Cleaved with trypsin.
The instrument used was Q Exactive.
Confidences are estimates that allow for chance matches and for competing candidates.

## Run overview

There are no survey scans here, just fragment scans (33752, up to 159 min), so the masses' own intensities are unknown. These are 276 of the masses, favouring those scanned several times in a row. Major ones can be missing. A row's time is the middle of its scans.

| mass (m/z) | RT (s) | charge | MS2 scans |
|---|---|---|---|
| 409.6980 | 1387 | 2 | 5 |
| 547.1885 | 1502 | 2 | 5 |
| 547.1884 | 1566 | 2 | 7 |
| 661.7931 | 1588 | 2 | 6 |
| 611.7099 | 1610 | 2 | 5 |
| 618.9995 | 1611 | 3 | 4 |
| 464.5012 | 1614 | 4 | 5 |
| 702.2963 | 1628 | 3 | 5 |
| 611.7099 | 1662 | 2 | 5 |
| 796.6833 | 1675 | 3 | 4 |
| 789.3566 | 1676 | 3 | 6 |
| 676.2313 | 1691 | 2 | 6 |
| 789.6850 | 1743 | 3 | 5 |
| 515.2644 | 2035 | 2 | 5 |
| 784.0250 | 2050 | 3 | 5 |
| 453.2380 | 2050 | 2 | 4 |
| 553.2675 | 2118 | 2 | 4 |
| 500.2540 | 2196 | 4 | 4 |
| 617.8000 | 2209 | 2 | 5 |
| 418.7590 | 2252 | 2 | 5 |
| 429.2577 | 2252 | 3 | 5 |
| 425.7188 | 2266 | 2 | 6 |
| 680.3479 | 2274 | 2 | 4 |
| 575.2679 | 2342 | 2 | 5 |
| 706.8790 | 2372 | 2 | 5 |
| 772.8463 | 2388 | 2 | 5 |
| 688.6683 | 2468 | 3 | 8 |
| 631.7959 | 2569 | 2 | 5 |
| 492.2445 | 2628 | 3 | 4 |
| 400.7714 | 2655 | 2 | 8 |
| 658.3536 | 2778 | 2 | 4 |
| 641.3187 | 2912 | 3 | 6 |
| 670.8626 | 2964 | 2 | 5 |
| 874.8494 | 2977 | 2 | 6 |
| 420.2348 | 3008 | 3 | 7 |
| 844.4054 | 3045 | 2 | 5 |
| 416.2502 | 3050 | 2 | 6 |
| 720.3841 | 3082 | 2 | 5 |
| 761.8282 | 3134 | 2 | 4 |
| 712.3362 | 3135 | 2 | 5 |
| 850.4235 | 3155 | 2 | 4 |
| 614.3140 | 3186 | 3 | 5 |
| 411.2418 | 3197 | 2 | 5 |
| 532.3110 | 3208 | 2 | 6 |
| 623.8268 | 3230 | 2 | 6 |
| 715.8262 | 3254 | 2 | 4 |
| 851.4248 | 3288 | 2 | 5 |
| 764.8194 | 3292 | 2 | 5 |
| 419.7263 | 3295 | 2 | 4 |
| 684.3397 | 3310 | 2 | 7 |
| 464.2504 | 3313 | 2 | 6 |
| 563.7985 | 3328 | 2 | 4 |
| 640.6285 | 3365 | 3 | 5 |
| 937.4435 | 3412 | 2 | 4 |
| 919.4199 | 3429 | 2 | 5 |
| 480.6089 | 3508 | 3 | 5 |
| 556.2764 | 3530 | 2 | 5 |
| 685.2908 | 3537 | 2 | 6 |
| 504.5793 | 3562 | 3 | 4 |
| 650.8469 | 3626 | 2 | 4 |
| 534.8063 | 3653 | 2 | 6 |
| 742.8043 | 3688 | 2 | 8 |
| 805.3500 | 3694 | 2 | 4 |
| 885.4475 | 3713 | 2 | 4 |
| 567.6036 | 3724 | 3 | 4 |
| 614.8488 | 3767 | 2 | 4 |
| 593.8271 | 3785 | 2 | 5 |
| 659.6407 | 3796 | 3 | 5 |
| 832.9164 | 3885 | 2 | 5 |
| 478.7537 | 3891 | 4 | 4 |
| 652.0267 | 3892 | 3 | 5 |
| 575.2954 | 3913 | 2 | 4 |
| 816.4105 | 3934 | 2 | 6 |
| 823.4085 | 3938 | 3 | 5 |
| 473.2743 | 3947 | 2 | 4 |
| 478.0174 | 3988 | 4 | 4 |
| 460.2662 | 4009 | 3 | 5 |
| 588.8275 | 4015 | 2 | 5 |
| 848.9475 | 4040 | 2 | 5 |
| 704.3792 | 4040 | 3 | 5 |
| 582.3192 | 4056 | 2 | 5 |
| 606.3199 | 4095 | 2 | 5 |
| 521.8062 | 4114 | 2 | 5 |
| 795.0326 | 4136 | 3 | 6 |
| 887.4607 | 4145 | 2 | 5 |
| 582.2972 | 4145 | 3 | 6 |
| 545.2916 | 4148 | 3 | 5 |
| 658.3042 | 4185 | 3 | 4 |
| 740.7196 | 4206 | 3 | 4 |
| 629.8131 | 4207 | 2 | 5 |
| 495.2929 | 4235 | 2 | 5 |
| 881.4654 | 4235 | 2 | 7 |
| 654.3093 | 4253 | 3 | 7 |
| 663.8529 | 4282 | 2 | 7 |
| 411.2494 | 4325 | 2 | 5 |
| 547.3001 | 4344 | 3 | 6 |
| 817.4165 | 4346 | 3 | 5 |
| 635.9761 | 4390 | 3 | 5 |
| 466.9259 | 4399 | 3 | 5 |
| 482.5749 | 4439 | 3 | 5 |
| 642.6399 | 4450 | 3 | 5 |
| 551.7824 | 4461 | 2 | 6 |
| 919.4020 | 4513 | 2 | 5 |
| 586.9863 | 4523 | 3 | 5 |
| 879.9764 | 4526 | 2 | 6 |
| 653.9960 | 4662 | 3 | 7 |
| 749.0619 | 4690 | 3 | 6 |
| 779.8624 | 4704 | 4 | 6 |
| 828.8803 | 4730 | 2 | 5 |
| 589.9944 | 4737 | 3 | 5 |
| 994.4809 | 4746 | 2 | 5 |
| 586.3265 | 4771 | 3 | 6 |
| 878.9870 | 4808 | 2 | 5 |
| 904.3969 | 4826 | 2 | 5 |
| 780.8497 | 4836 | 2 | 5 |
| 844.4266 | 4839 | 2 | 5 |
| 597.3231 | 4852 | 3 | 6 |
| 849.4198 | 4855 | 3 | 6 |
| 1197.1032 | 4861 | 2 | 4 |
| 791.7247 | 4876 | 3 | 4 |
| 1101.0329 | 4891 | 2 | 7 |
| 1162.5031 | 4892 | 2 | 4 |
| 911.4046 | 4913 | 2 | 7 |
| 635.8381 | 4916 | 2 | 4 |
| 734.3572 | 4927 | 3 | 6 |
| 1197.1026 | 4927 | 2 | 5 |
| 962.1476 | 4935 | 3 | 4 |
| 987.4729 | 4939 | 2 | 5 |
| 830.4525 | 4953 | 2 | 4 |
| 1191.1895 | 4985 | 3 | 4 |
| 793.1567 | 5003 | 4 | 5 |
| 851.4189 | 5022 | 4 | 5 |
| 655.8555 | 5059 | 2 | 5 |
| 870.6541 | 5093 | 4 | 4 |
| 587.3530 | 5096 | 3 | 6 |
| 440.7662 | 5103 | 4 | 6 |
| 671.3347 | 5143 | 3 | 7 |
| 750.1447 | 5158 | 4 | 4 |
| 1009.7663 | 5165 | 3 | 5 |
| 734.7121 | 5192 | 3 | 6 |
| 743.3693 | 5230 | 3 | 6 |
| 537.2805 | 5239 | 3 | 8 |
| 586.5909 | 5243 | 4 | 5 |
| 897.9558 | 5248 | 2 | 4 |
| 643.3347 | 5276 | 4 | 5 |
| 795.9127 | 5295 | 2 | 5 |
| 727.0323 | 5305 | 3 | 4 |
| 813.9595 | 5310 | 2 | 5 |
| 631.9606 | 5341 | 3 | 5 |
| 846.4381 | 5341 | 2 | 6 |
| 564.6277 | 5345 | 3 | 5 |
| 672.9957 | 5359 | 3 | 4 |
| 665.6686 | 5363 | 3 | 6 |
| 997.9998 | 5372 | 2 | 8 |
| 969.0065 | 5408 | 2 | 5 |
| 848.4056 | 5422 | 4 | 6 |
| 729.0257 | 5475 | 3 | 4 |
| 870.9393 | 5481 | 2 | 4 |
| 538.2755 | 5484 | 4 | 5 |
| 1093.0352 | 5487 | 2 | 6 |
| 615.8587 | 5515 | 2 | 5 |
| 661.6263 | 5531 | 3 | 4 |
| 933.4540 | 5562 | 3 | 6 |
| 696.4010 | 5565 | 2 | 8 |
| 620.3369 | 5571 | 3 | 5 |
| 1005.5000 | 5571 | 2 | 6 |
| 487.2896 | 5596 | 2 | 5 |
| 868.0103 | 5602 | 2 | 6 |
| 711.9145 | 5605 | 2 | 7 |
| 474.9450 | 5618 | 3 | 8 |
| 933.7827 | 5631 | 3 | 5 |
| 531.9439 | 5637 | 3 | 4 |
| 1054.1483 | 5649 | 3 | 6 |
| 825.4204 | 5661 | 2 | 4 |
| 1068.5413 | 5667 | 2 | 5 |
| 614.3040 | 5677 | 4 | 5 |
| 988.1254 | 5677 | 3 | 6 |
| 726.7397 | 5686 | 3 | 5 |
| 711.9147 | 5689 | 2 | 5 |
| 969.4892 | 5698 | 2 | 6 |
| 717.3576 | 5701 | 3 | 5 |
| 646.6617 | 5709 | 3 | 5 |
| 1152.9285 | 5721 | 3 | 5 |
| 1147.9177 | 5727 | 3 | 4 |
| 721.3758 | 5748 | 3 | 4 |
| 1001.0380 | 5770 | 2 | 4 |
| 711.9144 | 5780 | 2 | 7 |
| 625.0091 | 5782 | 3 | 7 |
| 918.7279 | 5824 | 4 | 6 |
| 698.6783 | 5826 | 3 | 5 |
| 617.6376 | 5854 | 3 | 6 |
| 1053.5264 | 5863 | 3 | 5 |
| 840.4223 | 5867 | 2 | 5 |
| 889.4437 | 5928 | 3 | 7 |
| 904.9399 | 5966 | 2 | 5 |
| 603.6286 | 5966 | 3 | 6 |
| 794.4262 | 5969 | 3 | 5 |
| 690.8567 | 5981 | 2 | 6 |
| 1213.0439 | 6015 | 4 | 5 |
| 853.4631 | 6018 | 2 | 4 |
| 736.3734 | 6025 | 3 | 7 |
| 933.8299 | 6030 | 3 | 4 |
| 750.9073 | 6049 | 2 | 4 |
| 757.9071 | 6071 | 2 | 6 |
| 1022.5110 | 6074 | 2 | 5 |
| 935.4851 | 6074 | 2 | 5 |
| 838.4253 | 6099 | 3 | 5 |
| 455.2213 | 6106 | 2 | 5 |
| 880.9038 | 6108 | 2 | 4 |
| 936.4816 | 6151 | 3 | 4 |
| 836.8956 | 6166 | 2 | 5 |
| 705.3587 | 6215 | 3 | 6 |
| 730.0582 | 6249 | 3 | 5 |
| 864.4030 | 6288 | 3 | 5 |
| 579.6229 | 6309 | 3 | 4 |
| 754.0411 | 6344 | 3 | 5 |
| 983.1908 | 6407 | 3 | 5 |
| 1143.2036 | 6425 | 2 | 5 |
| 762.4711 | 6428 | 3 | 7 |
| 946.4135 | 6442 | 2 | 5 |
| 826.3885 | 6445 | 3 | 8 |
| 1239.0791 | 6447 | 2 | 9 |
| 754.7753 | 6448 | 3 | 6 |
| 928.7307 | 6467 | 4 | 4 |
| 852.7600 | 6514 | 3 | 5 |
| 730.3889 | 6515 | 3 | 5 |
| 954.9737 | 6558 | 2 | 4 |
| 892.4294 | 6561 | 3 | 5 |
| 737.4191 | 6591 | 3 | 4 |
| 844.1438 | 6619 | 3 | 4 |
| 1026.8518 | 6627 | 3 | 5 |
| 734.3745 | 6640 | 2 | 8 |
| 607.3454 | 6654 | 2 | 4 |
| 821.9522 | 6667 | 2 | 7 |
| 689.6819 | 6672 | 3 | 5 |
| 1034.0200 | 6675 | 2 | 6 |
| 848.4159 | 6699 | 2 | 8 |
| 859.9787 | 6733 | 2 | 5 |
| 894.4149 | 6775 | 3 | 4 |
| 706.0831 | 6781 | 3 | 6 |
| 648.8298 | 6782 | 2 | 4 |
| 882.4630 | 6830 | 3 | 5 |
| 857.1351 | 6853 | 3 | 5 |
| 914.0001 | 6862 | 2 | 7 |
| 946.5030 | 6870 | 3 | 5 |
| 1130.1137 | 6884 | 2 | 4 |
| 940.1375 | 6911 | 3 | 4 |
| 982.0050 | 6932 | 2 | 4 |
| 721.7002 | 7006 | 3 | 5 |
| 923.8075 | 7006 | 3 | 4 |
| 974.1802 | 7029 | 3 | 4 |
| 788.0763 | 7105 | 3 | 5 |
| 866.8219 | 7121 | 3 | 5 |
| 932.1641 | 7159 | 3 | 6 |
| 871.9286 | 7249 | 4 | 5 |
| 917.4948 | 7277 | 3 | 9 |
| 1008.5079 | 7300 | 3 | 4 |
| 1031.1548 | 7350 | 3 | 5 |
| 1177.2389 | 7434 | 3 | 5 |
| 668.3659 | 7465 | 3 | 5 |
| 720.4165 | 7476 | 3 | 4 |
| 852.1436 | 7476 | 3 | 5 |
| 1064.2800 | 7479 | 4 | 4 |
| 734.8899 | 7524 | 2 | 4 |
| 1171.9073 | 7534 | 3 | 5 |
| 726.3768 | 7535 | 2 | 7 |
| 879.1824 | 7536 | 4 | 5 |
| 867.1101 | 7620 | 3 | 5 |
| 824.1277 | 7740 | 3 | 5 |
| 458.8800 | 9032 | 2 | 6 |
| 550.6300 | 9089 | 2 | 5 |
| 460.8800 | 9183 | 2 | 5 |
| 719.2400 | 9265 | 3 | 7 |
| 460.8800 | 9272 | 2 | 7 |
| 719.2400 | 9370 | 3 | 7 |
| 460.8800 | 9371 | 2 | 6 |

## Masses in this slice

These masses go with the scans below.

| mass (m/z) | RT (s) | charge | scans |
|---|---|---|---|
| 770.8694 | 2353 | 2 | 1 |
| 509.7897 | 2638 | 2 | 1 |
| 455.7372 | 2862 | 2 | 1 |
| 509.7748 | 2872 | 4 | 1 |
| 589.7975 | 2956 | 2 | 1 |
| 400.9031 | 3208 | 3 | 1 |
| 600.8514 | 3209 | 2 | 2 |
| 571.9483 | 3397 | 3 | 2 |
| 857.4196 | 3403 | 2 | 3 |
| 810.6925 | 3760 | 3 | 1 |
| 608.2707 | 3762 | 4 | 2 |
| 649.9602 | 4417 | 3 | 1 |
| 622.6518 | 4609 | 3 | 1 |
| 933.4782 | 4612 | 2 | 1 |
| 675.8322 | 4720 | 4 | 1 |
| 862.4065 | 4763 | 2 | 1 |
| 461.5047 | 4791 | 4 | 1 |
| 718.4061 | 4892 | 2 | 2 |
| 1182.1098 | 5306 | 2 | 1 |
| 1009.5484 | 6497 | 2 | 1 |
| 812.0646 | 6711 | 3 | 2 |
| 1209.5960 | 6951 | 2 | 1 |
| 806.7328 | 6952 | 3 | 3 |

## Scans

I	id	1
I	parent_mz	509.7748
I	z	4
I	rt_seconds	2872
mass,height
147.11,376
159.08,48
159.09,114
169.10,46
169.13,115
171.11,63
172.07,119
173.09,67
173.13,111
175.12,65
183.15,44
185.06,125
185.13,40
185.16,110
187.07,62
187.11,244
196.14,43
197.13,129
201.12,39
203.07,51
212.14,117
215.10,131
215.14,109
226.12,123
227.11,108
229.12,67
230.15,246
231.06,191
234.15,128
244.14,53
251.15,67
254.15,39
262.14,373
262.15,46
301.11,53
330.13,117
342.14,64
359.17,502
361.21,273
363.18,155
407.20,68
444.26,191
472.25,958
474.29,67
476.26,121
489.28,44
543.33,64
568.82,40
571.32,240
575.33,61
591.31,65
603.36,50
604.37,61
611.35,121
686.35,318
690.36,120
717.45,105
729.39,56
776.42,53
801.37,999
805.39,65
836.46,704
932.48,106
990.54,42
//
Identified fragments: {"147.11": "y1+ +K", "262.14": "y2+ +D", "361.21": "y3+ +V", "474.29": "y4+ +I", "611.35": "y5+ +H", "836.46": "y7+ +PQ", "568.82": "y10++ +ATK", "244.14": "b2+ +SR", "359.17": "b3+ +D", "472.25": "b4+ +I", "571.32": "b5+ +V", "686.35": "b6+ +D", "801.37": "b7+ +D", "227.11": "b2-NH3+", "342.14": "b3-NH3+", "444.26": "a4+", "543.33": "a5+", "171.11": "int. VA", "173.09": "int. AT", "187.11": "int. VD-CO", "201.12": "int. DI-CO", "203.07": "int. DD-CO", "212.14": "int. TK-H2O", "215.10": "int. VD", "226.12": "int. PQ", "229.12": "int. DI", "230.15": "int. TK", "231.06": "int. DD", "251.15": "int. HI", "330.13": "int. VDD", "363.18": "int. PQH", "476.26": "int. PQHI", "575.33": "int. PQHIV", "690.36": "int. PQHIVD"}
Interpretation: SRDIVDDVATKPQHIVDK (very strong, 99%)

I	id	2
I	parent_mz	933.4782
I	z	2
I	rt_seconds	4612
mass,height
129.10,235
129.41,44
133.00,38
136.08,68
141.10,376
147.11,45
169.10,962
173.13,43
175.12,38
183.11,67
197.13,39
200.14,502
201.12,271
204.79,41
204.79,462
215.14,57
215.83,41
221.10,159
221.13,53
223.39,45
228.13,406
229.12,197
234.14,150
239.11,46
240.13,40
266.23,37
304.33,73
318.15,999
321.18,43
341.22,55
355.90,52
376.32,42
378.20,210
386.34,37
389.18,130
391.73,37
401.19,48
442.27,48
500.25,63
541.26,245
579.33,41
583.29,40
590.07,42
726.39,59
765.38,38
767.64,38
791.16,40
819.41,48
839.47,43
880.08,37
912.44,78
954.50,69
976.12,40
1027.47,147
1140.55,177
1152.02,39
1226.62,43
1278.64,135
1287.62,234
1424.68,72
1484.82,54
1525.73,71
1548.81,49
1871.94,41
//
Identified fragments: {"147.11": "y1+ +K", "234.14": "y2+ +S", "321.18": "y3+ +S", "378.20": "y4+ +G", "541.26": "y5+ +Y", "912.44": "y9+", "1027.47": "y10+ +D", "1140.55": "y11+ +I", "1287.62": "y12+ +F", "1424.68": "y13+ +H", "1525.73": "y14+ +T", "228.13": "b2+ +NI", "341.22": "b3+ +I", "442.27": "b4+ +T", "579.33": "b5+ +H", "726.39": "b6+ +F", "839.47": "b7+ +I", "954.50": "b8+ +D", "1226.62": "b11+ +GSQ", "129.10": "y1-H2O+", "200.14": "a2+", "136.08": "Y immonium"}
Interpretation: NIITHFIDGSQVYGSSK (very strong, 99%)

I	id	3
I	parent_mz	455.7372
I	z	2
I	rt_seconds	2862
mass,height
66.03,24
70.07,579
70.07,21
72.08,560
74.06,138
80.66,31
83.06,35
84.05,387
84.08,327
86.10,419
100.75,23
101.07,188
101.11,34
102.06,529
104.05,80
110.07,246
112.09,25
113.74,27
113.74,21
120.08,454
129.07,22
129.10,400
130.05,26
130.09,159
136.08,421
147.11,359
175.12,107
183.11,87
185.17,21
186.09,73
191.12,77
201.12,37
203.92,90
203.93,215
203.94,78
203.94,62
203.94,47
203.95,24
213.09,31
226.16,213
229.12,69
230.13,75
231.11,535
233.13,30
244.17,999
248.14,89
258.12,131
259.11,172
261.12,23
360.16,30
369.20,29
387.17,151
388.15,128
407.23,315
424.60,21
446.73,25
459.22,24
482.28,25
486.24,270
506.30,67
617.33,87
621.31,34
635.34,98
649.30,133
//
Identified fragments: {"147.11": "y1+ +K", "244.17": "y2+ +P", "407.23": "y3+ +Y", "506.30": "y4+ +V", "635.34": "y5+ +E", "129.10": "y1-H2O+", "130.09": "y1-NH3+", "226.16": "y2-H2O+", "617.33": "y5-H2O+", "258.12": "b2-H2O+", "259.11": "b2-NH3+", "387.17": "b3-H2O+", "388.15": "b3-NH3+", "486.24": "b4-H2O+", "649.30": "b5-H2O+", "101.07": "a1+", "248.14": "a2+", "446.73": "precursor-H2O++", "201.12": "int. EV-CO", "229.12": "int. EV", "233.13": "int. YP-CO", "261.12": "int. YP", "70.07": "P immonium", "72.08": "V immonium", "84.05": "E-H2O immonium", "84.08": "K-NH3 immonium", "101.11": "K immonium", "102.06": "E immonium", "120.08": "F immonium", "136.08": "Y immonium"}
Interpretation: QFEVYPK (strong, 95%)

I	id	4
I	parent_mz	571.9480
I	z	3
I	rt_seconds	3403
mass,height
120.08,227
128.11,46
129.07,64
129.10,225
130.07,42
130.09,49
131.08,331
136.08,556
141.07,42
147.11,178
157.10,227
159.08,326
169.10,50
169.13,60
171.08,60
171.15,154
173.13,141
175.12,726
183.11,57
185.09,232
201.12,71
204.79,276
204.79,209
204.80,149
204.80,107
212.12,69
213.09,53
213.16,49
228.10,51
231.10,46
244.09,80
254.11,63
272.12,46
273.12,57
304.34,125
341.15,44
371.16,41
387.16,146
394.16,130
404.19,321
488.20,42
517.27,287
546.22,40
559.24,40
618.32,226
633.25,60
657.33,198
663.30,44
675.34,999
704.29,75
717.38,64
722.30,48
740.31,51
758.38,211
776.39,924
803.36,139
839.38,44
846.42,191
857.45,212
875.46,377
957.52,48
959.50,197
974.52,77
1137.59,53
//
Identified fragments: {"175.12": "y1+ +R", "404.19": "y3+ +ND", "517.27": "y4+ +L", "618.32": "y5+ +T", "675.34": "y6+ +G", "776.39": "y7+ +T", "875.46": "y8+ +V", "974.52": "y9+ +V", "1137.59": "y10+ +Y", "159.08": "b2+ +AS", "740.31": "b7+", "839.38": "b8+ +V", "273.12": "y2-NH3+", "387.16": "y3-NH3+", "657.33": "y6-H2O+", "758.38": "y7-H2O+", "857.45": "y8-H2O+", "141.07": "b2-H2O+", "228.10": "b3-H2O+", "559.24": "b6-H2O+", "722.30": "b7-H2O+", "131.08": "a2+", "173.13": "int. VT-CO", "183.11": "int. VT-H2O", "201.12": "int. VT", "213.09": "int. TE-H2O", "231.10": "int. TE", "394.16": "int. TEY", "136.08": "Y immonium"}
Interpretation: ASSTTEYVVTGTLNDR (very strong, 99%)

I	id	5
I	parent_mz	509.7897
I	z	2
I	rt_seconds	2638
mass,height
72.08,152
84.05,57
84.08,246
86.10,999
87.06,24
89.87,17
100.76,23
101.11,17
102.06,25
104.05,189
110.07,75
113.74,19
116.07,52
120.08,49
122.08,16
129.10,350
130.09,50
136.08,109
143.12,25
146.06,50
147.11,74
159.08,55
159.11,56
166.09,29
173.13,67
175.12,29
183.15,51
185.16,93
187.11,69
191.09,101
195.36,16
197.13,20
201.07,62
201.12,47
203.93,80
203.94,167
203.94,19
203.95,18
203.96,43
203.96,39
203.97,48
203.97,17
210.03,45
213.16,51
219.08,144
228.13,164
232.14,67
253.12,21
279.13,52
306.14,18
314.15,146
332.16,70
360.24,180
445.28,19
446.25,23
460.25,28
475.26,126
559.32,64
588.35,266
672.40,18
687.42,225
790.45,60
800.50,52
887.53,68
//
Identified fragments: {"147.11": "y1+ +K", "360.24": "y3+ +GR", "475.26": "y4+ +D", "588.35": "y5+ +I", "687.42": "y6+ +V", "800.50": "y7+ +I", "887.53": "y8+ +S", "219.08": "b2+ +MS", "332.16": "b3+ +I", "129.10": "y1-H2O+", "130.09": "y1-NH3+", "201.07": "b2-H2O+", "314.15": "b3-H2O+", "191.09": "a2+", "173.13": "int. SI-CO", "185.16": "int. IV-CO", "201.12": "int. SI", "213.16": "int. IV", "72.08": "V immonium", "84.08": "K-NH3 immonium", "86.10": "L/I immonium", "101.11": "K immonium", "104.05": "M immonium"}
Interpretation: MSIVIDGRK (very strong, 99%)

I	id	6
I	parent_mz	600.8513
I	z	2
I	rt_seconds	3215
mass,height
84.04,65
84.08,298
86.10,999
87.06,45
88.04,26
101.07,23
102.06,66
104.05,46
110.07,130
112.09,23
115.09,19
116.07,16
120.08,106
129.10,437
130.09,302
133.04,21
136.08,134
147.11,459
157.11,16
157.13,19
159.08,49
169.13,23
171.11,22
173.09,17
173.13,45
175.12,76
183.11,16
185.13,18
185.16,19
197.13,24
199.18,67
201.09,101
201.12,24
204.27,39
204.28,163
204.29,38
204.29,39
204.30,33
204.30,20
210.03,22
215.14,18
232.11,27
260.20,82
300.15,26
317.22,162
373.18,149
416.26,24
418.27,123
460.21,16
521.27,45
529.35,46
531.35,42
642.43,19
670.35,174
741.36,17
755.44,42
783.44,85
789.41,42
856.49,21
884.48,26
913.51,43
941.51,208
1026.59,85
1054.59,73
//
Identified fragments: {"147.11": "y1+ +K", "260.20": "y2+ +L", "317.22": "y3+ +G", "418.27": "y4+ +T", "531.35": "y5+ +L", "373.18": "b3+ +RTD", "460.21": "b4+ +S", "670.35": "b6+ +PL", "783.44": "b7+ +L", "884.48": "b8+ +T", "941.51": "b9+ +G", "1054.59": "b10+ +L", "129.10": "y1-H2O+", "130.09": "y1-NH3+", "755.44": "a7+", "856.49": "a8+", "913.51": "a9+", "1026.59": "a10+", "159.08": "int. TG", "171.11": "int. GL", "197.13": "int. LT-H2O", "215.14": "int. LT", "84.08": "K-NH3 immonium", "86.10": "L/I immonium", "88.04": "D immonium", "112.09": "R-NH3 immonium"}
Interpretation: RTDSPLLTGLK (very strong, 99%)

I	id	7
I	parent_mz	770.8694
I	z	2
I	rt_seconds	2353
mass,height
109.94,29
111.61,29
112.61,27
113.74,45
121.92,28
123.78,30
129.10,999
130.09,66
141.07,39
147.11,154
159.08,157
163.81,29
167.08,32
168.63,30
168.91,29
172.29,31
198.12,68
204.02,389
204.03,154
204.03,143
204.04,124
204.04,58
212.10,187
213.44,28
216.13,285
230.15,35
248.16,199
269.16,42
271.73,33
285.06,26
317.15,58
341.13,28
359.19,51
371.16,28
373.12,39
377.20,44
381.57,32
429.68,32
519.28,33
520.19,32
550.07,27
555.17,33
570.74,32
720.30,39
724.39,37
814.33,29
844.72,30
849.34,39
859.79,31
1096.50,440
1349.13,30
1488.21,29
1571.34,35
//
Identified fragments: {"147.11": "y1+ +K", "248.16": "y2+ +T", "377.20": "y3+ +E", "724.39": "y6+ +FTV", "1096.50": "y9+ +PC[Carbamidomethyl]D", "159.08": "b2+ +GT", "317.15": "b4+ +AS", "129.10": "y1-H2O+", "130.09": "y1-NH3+", "230.15": "y2-H2O+", "359.19": "y3-H2O+", "141.07": "b2-H2O+", "212.10": "b3-H2O+", "373.12": "int. PC[Carbamidomethyl]D", "520.19": "int. PC[Carbamidomethyl]DF", "720.30": "int. PC[Carbamidomethyl]DFTV"}
Interpretation: GTASKPC[Carbamidomethyl]DFTVETK (very strong, 99%)

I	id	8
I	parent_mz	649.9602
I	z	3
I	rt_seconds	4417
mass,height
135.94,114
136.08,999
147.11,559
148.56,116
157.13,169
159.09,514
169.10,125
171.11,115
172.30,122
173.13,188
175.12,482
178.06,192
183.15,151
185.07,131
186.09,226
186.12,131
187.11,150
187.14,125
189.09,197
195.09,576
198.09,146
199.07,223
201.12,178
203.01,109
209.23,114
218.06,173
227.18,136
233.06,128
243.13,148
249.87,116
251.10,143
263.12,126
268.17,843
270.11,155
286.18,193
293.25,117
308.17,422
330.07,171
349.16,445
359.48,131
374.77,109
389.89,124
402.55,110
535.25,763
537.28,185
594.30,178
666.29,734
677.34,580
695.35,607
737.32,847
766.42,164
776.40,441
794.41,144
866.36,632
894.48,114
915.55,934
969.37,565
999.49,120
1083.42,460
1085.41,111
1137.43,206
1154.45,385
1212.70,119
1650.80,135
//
Identified fragments: {"175.12": "y1+ +R", "349.16": "y3+ +CA", "535.25": "y4+ +W", "666.29": "y5+ +M", "737.32": "y6+ +A", "866.36": "y7+ +E", "969.37": "y8+ +C", "1083.42": "y9+ +N", "1154.45": "y10+ +A", "195.09": "b2+ +GH", "308.17": "b3+ +L", "537.28": "b6+ +TAG", "594.30": "b7+ +G", "695.35": "b8+ +T", "794.41": "b9+ +V", "1137.43": "y10-NH3+", "677.34": "b8-H2O+", "776.40": "b9-H2O+", "766.42": "a9+", "171.11": "int. VA", "173.13": "int. TV-CO", "186.09": "int. AN", "201.12": "int. TV", "218.06": "int. NC", "233.06": "int. CE", "268.17": "int. LTA-H2O", "286.18": "int. LTA", "159.09": "W immonium"}
Interpretation: GHLTAGGTVANCEAMWCAR (very strong, 99%)

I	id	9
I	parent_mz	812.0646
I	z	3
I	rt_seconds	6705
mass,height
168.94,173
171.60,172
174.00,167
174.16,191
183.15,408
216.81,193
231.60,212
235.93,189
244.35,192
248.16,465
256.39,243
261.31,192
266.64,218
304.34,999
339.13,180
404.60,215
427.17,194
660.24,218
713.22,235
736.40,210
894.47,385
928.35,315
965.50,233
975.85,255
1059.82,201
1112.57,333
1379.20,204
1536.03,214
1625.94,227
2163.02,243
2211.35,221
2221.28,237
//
Identified fragments: {"248.16": "y2+ +TK", "736.40": "y6+", "894.47": "y8+ +SA", "965.50": "y9+ +A", "1112.57": "y10+ +F", "928.35": "b7+", "660.24": "b5-H2O+"}
Interpretation: EM[Oxidation]WNTYSPIALFASAQNFVTK (strong, 90%)

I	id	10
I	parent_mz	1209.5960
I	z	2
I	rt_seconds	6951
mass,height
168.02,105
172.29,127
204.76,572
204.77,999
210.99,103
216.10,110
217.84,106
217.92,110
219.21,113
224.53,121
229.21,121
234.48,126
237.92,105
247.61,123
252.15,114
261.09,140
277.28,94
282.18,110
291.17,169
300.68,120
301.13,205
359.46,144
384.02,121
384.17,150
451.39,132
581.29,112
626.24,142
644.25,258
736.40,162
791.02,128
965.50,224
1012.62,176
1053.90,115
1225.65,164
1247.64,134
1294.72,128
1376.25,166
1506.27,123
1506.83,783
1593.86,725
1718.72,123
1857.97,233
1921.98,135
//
Identified fragments: {"736.40": "y6+", "965.50": "y9+ +ASA", "1225.65": "y11+ +LF", "1506.83": "y14+ +PIA", "1593.86": "y15+ +S", "1857.97": "y17+ +TY", "261.09": "b2+ +EM", "644.25": "b5-H2O+", "282.18": "int. PIA"}
Interpretation: EMWNTYSPIALFASAQNFVTK (strong, 90%)

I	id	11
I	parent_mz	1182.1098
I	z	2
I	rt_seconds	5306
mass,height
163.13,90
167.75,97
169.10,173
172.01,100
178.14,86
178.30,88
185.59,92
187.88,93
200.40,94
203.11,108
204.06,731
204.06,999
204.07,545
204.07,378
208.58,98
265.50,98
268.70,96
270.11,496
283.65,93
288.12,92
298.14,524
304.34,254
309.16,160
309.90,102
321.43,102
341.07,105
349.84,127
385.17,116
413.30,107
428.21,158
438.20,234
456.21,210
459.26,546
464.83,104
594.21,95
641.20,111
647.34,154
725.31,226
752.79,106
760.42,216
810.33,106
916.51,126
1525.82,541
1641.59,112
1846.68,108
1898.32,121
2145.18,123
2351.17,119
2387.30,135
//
Identified fragments: {"459.26": "y5+", "647.34": "y7+ +ST", "760.42": "y8+ +L", "916.51": "y10+ +GV", "1525.82": "y16+", "169.10": "b2+ +PA", "298.14": "b3+ +E", "385.17": "b4+ +S", "456.21": "b5+ +A", "725.31": "b8+ +PGD", "438.20": "b5-H2O+", "428.21": "a5+", "270.11": "int. PGD", "288.12": "int. AES"}
Interpretation: PAESAPGDIPDGLLNGVLSTPSGAK (strong, 90%)

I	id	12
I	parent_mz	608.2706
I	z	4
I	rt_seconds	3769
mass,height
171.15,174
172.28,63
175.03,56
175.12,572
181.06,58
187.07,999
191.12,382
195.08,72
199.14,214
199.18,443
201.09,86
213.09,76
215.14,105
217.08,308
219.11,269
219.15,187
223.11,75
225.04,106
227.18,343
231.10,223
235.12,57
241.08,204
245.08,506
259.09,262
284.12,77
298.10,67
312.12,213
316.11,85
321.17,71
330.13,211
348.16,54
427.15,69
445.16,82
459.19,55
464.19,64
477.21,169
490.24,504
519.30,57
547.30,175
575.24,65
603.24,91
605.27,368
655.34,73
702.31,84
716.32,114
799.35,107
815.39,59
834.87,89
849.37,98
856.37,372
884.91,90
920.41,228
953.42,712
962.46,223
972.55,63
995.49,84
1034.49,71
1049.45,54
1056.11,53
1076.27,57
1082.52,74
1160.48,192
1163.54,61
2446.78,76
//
Identified fragments: {"175.12": "y1+ +R", "490.24": "y3+ +WE", "605.27": "y4+ +D", "799.35": "y6+ +GH", "856.37": "y7+ +G", "953.42": "y8+ +P", "477.21": "y8++", "834.87": "y14++", "187.07": "b2+ +AD", "316.11": "b3+ +E", "445.16": "b4+ +E", "298.10": "b3-H2O+", "427.15": "b4-H2O+", "312.12": "int. EEA-H2O", "330.13": "int. EEA", "348.16": "int. EAF", "464.19": "int. PGGHD"}
Interpretation: ADEEAFVSDRDELPGGHDWER (very strong, 99%)

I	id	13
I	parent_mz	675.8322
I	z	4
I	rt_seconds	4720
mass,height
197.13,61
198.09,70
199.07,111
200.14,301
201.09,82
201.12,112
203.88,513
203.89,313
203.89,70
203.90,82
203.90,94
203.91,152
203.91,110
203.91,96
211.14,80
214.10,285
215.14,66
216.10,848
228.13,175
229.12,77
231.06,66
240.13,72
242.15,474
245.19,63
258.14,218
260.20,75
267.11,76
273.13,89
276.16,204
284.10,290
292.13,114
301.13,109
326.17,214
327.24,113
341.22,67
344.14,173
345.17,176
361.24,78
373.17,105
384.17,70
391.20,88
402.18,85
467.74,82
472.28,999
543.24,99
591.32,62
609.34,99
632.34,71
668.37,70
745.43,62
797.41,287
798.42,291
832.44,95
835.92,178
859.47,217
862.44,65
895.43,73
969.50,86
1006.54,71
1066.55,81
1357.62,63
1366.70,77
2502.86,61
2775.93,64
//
Identified fragments: {"276.16": "y2+ +EK", "472.28": "y4+ +PV", "609.34": "y5+ +H", "1066.55": "y9+", "1366.70": "y12+ +GDK", "216.10": "b2+ +TN", "402.18": "b3+ +W", "258.14": "y2-H2O+", "591.32": "y5-H2O+", "198.09": "b2-H2O+", "199.07": "b2-NH3+", "384.17": "b3-H2O+", "326.17": "int. PVE", "391.20": "int. NLY"}
Interpretation: TNWWNLYQLDGDKETNLHPVEK (strong, 90%)

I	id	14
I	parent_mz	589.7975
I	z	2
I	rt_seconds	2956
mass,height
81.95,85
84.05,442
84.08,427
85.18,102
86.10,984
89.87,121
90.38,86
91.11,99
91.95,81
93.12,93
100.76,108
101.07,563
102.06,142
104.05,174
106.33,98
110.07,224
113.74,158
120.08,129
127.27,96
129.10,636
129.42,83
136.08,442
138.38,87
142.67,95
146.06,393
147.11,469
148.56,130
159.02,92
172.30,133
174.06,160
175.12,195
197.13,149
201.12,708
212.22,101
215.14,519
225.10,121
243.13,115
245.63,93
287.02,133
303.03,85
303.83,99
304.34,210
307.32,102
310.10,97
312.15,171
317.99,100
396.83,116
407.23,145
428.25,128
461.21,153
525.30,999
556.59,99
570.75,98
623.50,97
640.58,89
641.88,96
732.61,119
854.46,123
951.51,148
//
Identified fragments: none made
Interpretation: not identified

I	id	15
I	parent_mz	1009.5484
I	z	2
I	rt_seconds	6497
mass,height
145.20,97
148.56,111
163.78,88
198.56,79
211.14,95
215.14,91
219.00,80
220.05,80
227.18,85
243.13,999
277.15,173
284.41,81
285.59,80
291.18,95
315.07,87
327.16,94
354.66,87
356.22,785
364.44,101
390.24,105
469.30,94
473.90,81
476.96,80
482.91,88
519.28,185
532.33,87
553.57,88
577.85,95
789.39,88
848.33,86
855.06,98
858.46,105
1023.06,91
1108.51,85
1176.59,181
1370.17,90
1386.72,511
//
Identified fragments: {"1176.59": "y11+", "1386.72": "y13+ +PL", "243.13": "b2+ +LE", "356.22": "b3+ +L", "469.30": "b4+ +L", "390.24": "y3-NH3+", "215.14": "a2+", "211.14": "int. PL", "227.18": "int. LL", "277.15": "int. LY", "519.28": "int. ELLY"}
Interpretation: LELLYPLGDNSPIEGFLK (strong, 90%)

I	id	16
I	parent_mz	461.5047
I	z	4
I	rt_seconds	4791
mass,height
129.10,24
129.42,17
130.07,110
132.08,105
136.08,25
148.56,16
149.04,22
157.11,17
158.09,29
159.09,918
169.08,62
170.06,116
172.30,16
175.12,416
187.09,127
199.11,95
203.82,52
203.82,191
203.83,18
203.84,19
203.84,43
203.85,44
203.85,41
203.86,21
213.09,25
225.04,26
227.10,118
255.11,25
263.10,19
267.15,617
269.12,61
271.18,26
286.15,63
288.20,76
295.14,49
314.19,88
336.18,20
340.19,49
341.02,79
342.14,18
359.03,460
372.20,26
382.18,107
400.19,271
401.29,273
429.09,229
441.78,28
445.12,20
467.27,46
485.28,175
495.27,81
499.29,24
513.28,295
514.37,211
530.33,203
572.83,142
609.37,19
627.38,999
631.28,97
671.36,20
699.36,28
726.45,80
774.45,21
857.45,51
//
Identified fragments: {"175.12": "y1+ +R", "288.20": "y2+ +I", "401.29": "y3+ +L", "514.37": "y4+ +L", "726.45": "y6+ +PD", "441.78": "y7++ +R", "499.29": "y8++ +D", "572.83": "y9++ +F", "286.15": "b2+ +ER", "400.19": "b3+ +N", "513.28": "b4+ +L", "699.36": "b5+ +W", "157.11": "y1-H2O+", "158.09": "y1-NH3+", "271.18": "y2-NH3+", "269.12": "b2-NH3+", "382.18": "b3-H2O+", "495.27": "b4-H2O+", "372.20": "a3+", "485.28": "a4+", "671.36": "a5+", "213.09": "int. PD", "263.10": "int. FD", "159.09": "W immonium"}
Interpretation: ERNLWFDRPDLLIR (very strong, 99%)

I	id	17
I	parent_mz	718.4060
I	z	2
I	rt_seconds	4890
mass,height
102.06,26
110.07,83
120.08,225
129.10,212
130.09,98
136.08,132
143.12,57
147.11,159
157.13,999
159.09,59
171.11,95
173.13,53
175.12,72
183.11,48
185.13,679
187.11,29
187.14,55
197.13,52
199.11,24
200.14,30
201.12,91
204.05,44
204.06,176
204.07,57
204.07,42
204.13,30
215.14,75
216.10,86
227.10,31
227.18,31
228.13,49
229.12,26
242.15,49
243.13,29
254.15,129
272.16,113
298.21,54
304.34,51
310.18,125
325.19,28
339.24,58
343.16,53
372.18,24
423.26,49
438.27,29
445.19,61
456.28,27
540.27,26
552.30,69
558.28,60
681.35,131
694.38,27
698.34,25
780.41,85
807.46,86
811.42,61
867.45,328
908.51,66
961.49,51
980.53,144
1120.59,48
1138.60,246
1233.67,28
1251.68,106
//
Identified fragments: {"147.11": "y1+ +K", "310.18": "y2+ +Y", "423.26": "y3+ +I", "552.30": "y4+ +E", "681.35": "y5+ +E", "780.41": "y6+ +V", "867.45": "y7+ +S", "980.53": "y8+ +L", "1138.60": "y10+ +GT", "1251.68": "y11+ +L", "185.13": "b2+ +AI", "298.21": "b3+ +L", "456.28": "b5+ +GT", "129.10": "y1-H2O+", "130.09": "y1-NH3+", "1120.59": "y10-H2O+", "1233.67": "y11-H2O+", "438.27": "b5-H2O+", "157.13": "a2+", "143.12": "int. LG-CO", "171.11": "int. LG", "173.13": "int. LS-CO", "183.11": "int. LS-H2O", "187.11": "int. SV", "187.14": "int. TL-CO", "197.13": "int. TL-H2O", "201.12": "int. LS", "215.14": "int. TL", "227.18": "int. IL", "229.12": "int. VE", "243.13": "int. EI", "254.15": "int. LGT-H2O", "272.16": "int. LGT", "372.18": "int. EEI", "445.19": "int. SVEE", "102.06": "E immonium", "136.08": "Y immonium"}
Interpretation: AILGTLSVEEIYK (very strong, 99%)

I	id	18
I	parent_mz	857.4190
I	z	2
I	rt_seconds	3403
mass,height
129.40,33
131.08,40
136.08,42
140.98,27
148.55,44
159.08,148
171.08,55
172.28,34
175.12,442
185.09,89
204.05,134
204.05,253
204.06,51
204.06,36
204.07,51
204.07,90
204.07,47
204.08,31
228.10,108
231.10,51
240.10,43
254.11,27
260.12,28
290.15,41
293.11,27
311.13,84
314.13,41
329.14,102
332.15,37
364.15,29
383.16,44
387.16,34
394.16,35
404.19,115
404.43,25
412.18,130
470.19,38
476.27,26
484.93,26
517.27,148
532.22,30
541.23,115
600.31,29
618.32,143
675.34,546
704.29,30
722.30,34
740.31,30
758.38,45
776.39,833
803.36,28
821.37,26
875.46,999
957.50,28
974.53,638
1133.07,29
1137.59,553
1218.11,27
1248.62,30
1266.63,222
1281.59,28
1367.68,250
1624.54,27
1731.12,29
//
The same neutral mass as scan 4, at another charge and at about the same time. Shared peaks include scan 4's y3+, y4+, y5+, y6+, y7+, y8+, y9+ and y10+.
Identified fragments: {"175.12": "y1+ +R", "290.15": "y2+ +D", "404.19": "y3+ +N", "517.27": "y4+ +L", "618.32": "y5+ +T", "675.34": "y6+ +G", "776.39": "y7+ +T", "875.46": "y8+ +V", "974.53": "y9+ +V", "1137.59": "y10+ +Y", "1266.63": "y11+ +E", "1367.68": "y12+ +T", "159.08": "b2+ +AS", "740.31": "b7+", "387.16": "y3-NH3+", "600.31": "y5-H2O+", "758.38": "y7-H2O+", "957.50": "y9-NH3+", "1248.62": "y11-H2O+", "228.10": "b3-H2O+", "329.14": "b4-H2O+", "722.30": "b7-H2O+", "821.37": "b8-H2O+", "131.08": "a2+", "231.10": "int. TE", "260.12": "int. TGT", "293.11": "int. EY", "314.13": "int. TTE-H2O", "332.15": "int. TTE", "394.16": "int. TEY", "136.08": "Y immonium"}
Interpretation: ASSTTEYVVTGTLNDR (very strong, 99%)

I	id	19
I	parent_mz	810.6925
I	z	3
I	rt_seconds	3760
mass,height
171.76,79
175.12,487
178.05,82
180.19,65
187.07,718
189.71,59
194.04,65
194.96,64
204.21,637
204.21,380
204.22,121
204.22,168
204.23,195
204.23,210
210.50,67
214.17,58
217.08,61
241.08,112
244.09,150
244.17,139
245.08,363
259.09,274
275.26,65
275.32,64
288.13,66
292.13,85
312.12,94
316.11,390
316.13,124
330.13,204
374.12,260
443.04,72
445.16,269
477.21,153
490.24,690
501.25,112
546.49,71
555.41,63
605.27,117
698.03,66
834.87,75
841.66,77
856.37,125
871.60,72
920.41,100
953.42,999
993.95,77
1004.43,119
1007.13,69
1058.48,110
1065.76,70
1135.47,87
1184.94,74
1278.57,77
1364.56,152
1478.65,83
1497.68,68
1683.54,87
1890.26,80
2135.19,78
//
Same neutral mass as scan 12, at another charge and at about the same time. Shared peaks include that scan's b4+, y1+, y3+, y4+, y7+, y8+, y8++ and y14++.
Identified fragments: {"175.12": "y1+ +R", "490.24": "y3+ +WE", "605.27": "y4+ +D", "856.37": "y7+ +GGH", "953.42": "y8+ +P", "477.21": "y8++", "834.87": "y14++", "187.07": "b2+ +AD", "316.11": "b3+ +E", "445.16": "b4+ +E", "1364.56": "b12+", "217.08": "int. DE-CO", "241.08": "int. EE-H2O", "245.08": "int. DE", "259.09": "int. EE", "288.13": "int. WE-CO", "312.12": "int. EEA-H2O", "316.13": "int. WE", "330.13": "int. EEA", "374.12": "int. DEE"}
Interpretation: ADEEAFVSDRDELPGGHDWER (very strong, 99%)

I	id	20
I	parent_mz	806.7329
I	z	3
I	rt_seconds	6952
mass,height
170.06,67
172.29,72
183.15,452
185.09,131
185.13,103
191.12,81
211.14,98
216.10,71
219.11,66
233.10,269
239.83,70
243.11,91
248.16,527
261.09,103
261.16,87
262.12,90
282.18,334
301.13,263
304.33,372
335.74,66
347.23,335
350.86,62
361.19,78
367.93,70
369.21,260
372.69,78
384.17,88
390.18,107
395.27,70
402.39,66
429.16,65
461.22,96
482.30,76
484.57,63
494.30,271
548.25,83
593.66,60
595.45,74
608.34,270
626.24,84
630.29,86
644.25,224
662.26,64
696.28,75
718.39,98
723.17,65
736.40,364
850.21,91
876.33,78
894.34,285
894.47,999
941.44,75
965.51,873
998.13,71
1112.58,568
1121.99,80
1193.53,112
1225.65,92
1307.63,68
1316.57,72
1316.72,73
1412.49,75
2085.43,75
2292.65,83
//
The same neutral mass as scan 10, in a different charge state and at about the same time. Shared peaks include scan 10's b2+, y6+, y9+ and y11+.
Identified fragments: {"248.16": "y2+ +TK", "347.23": "y3+ +V", "494.30": "y4+ +F", "608.34": "y5+ +N", "736.40": "y6+ +Q", "894.47": "y8+ +SA", "965.51": "y9+ +A", "1112.58": "y10+ +F", "1225.65": "y11+ +L", "261.09": "b2+ +EM", "662.26": "b5+ +WNT", "1193.53": "b10+", "718.39": "y6-H2O+", "429.16": "b3-H2O+", "644.25": "b5-H2O+", "894.34": "b7-H2O+", "233.10": "a2+", "183.15": "int. PI-CO", "185.09": "int. SP", "185.13": "int. IA", "191.12": "int. FA-CO", "211.14": "int. PI", "216.10": "int. NT", "219.11": "int. FA", "243.11": "int. QN", "261.16": "int. LF", "262.12": "int. NF", "282.18": "int. PIA", "301.13": "int. WN", "361.19": "int. NFV", "369.21": "int. SPIA", "390.18": "int. QNF", "395.27": "int. PIAL", "461.22": "int. AQNF"}
Interpretation: EMWNTYSPIALFASAQNFVTK (very strong, 99%)

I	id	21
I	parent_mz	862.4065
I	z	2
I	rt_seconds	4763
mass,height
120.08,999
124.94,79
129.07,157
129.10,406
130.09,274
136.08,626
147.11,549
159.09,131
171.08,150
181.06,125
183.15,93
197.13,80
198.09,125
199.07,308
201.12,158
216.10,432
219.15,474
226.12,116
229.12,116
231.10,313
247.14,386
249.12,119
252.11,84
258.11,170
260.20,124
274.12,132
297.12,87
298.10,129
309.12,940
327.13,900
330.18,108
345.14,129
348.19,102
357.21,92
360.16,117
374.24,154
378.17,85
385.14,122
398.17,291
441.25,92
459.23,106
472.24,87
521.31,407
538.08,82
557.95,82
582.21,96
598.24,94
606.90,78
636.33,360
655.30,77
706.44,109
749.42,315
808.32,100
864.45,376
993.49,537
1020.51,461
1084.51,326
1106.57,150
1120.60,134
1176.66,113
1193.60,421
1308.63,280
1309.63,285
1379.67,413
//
Identified fragments: {"147.11": "y1+ +K", "260.20": "y2+ +L", "374.24": "y3+ +N", "521.31": "y4+ +F", "636.33": "y5+ +D", "749.42": "y6+ +L", "864.45": "y7+ +D", "993.49": "y8+ +E", "1106.57": "y9+ +L", "1193.60": "y10+ +S", "1308.63": "y11+ +D", "1379.67": "y12+ +A", "345.14": "b3+ +ESQ", "129.10": "y1-H2O+", "130.09": "y1-NH3+", "357.21": "y3-NH3+", "199.07": "b2-H2O+", "327.13": "b3-H2O+", "398.17": "b4-H2O+", "198.09": "int. SQ-H2O", "201.12": "int. SL", "216.10": "int. SQ", "229.12": "int. DL", "120.08": "F immonium", "1309.63": "y11+ isotope"}
Interpretation: ESQADSLEDLDFNLK (very strong, 99%)

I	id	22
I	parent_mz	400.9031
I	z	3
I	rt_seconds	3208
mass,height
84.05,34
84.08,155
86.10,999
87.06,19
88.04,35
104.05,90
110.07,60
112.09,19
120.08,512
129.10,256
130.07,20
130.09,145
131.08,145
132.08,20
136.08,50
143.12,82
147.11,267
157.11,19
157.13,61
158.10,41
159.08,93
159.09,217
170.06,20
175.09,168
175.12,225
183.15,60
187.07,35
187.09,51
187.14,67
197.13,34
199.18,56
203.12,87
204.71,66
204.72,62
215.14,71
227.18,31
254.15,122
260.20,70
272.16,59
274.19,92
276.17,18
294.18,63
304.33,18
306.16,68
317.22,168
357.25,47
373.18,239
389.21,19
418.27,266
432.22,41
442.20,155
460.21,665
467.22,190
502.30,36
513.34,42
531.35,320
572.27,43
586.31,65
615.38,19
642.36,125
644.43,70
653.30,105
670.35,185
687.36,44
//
Same neutral mass as scan 6, in a different charge state and at about the same time. Recurring here: scan 6's b3+, b4+, b6+, y1+, y2+, y3+, y4+ and y5+.
Identified fragments: {"147.11": "y1+ +K", "260.20": "y2+ +L", "317.22": "y3+ +G", "418.27": "y4+ +T", "531.35": "y5+ +L", "644.43": "y6+ +L", "373.18": "b3+ +RTD", "460.21": "b4+ +S", "670.35": "b6+ +PL", "129.10": "y1-H2O+", "130.09": "y1-NH3+", "513.34": "y5-H2O+", "442.20": "b4-H2O+", "432.22": "a4+", "642.36": "a6+", "131.08": "int. TG-CO", "159.08": "int. TG", "187.14": "int. LT-CO", "197.13": "int. LT-H2O", "199.18": "int. LL-CO", "215.14": "int. LT", "227.18": "int. LL", "254.15": "int. LTG-H2O", "272.16": "int. LTG", "84.08": "K-NH3 immonium", "86.10": "L/I immonium", "88.04": "D immonium", "112.09": "R-NH3 immonium"}
Interpretation: RTDSPLLTGLK (very strong, 99%)

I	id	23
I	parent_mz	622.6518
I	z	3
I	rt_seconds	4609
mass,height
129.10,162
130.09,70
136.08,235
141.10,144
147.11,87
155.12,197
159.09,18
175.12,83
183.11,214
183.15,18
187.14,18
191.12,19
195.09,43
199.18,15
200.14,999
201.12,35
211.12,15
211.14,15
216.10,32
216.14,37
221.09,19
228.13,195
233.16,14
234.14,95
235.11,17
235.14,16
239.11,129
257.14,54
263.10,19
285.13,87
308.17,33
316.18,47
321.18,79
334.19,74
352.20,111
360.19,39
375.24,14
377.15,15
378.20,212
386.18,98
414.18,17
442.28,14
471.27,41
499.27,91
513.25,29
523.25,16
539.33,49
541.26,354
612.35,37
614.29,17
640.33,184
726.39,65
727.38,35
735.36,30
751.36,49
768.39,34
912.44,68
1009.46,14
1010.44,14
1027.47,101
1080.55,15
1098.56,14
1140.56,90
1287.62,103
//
The same neutral mass as scan 2, in a different charge state and at about the same time. Shared peaks include that scan's y2+, y3+, y4+, y5+, y9+, y10+, y11+ and y12+.
Identified fragments: {"147.11": "y1+ +K", "234.14": "y2+ +S", "321.18": "y3+ +S", "378.20": "y4+ +G", "541.26": "y5+ +Y", "640.33": "y6+ +V", "768.39": "y7+ +Q", "912.44": "y9+ +GS", "1027.47": "y10+ +D", "1140.56": "y11+ +I", "1287.62": "y12+ +F", "228.13": "b2+ +NI", "726.39": "b6+", "1098.56": "b10+", "129.10": "y1-H2O+", "130.09": "y1-NH3+", "216.14": "y2-H2O+", "360.19": "y4-H2O+", "523.25": "y5-H2O+", "751.36": "y7-NH3+", "1009.46": "y10-H2O+", "1010.44": "y10-NH3+", "1080.55": "b10-H2O+", "200.14": "a2+", "211.12": "int. TH-CO", "216.10": "int. SQ", "221.09": "int. YG", "239.11": "int. TH", "257.14": "int. HF-CO", "285.13": "int. HF", "334.19": "int. ITH-H2O", "352.20": "int. ITH", "386.18": "int. THF", "499.27": "int. ITHF", "513.25": "int. HFID", "136.08": "Y immonium"}
Interpretation: NIITHFIDGSQVYGSSK (very strong, 99%)

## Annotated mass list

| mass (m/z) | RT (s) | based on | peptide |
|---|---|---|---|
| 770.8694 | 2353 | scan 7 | GTASKPC[Carbamidomethyl]DFTVETK |
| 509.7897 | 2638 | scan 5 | MSIVIDGRK |
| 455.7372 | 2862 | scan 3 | QFEVYPK |
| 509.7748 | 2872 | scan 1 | SRDIVDDVATKPQHIVDK |
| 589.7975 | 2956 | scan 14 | unknown |
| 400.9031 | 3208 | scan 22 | RTDSPLLTGLK |
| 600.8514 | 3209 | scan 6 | RTDSPLLTGLK |
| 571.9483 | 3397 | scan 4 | ASSTTEYVVTGTLNDR |
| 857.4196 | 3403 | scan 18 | ASSTTEYVVTGTLNDR |
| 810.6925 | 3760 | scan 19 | ADEEAFVSDRDELPGGHDWER |
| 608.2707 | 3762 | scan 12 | ADEEAFVSDRDELPGGHDWER |
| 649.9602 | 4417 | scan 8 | GHLTAGGTVANCEAMWCAR |
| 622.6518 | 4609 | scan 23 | NIITHFIDGSQVYGSSK |
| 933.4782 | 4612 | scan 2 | NIITHFIDGSQVYGSSK |
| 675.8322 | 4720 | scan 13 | TNWWNLYQLDGDKETNLHPVEK |
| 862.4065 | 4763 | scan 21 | ESQADSLEDLDFNLK |
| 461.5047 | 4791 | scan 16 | ERNLWFDRPDLLIR |
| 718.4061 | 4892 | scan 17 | AILGTLSVEEIYK |
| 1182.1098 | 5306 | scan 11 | PAESAPGDIPDGLLNGVLSTPSGAK |
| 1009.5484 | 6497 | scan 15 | LELLYPLGDNSPIEGFLK |
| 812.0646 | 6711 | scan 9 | EM[Oxidation]WNTYSPIALFASAQNFVTK |
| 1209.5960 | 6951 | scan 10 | EMWNTYSPIALFASAQNFVTK |
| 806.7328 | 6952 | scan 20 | EMWNTYSPIALFASAQNFVTK |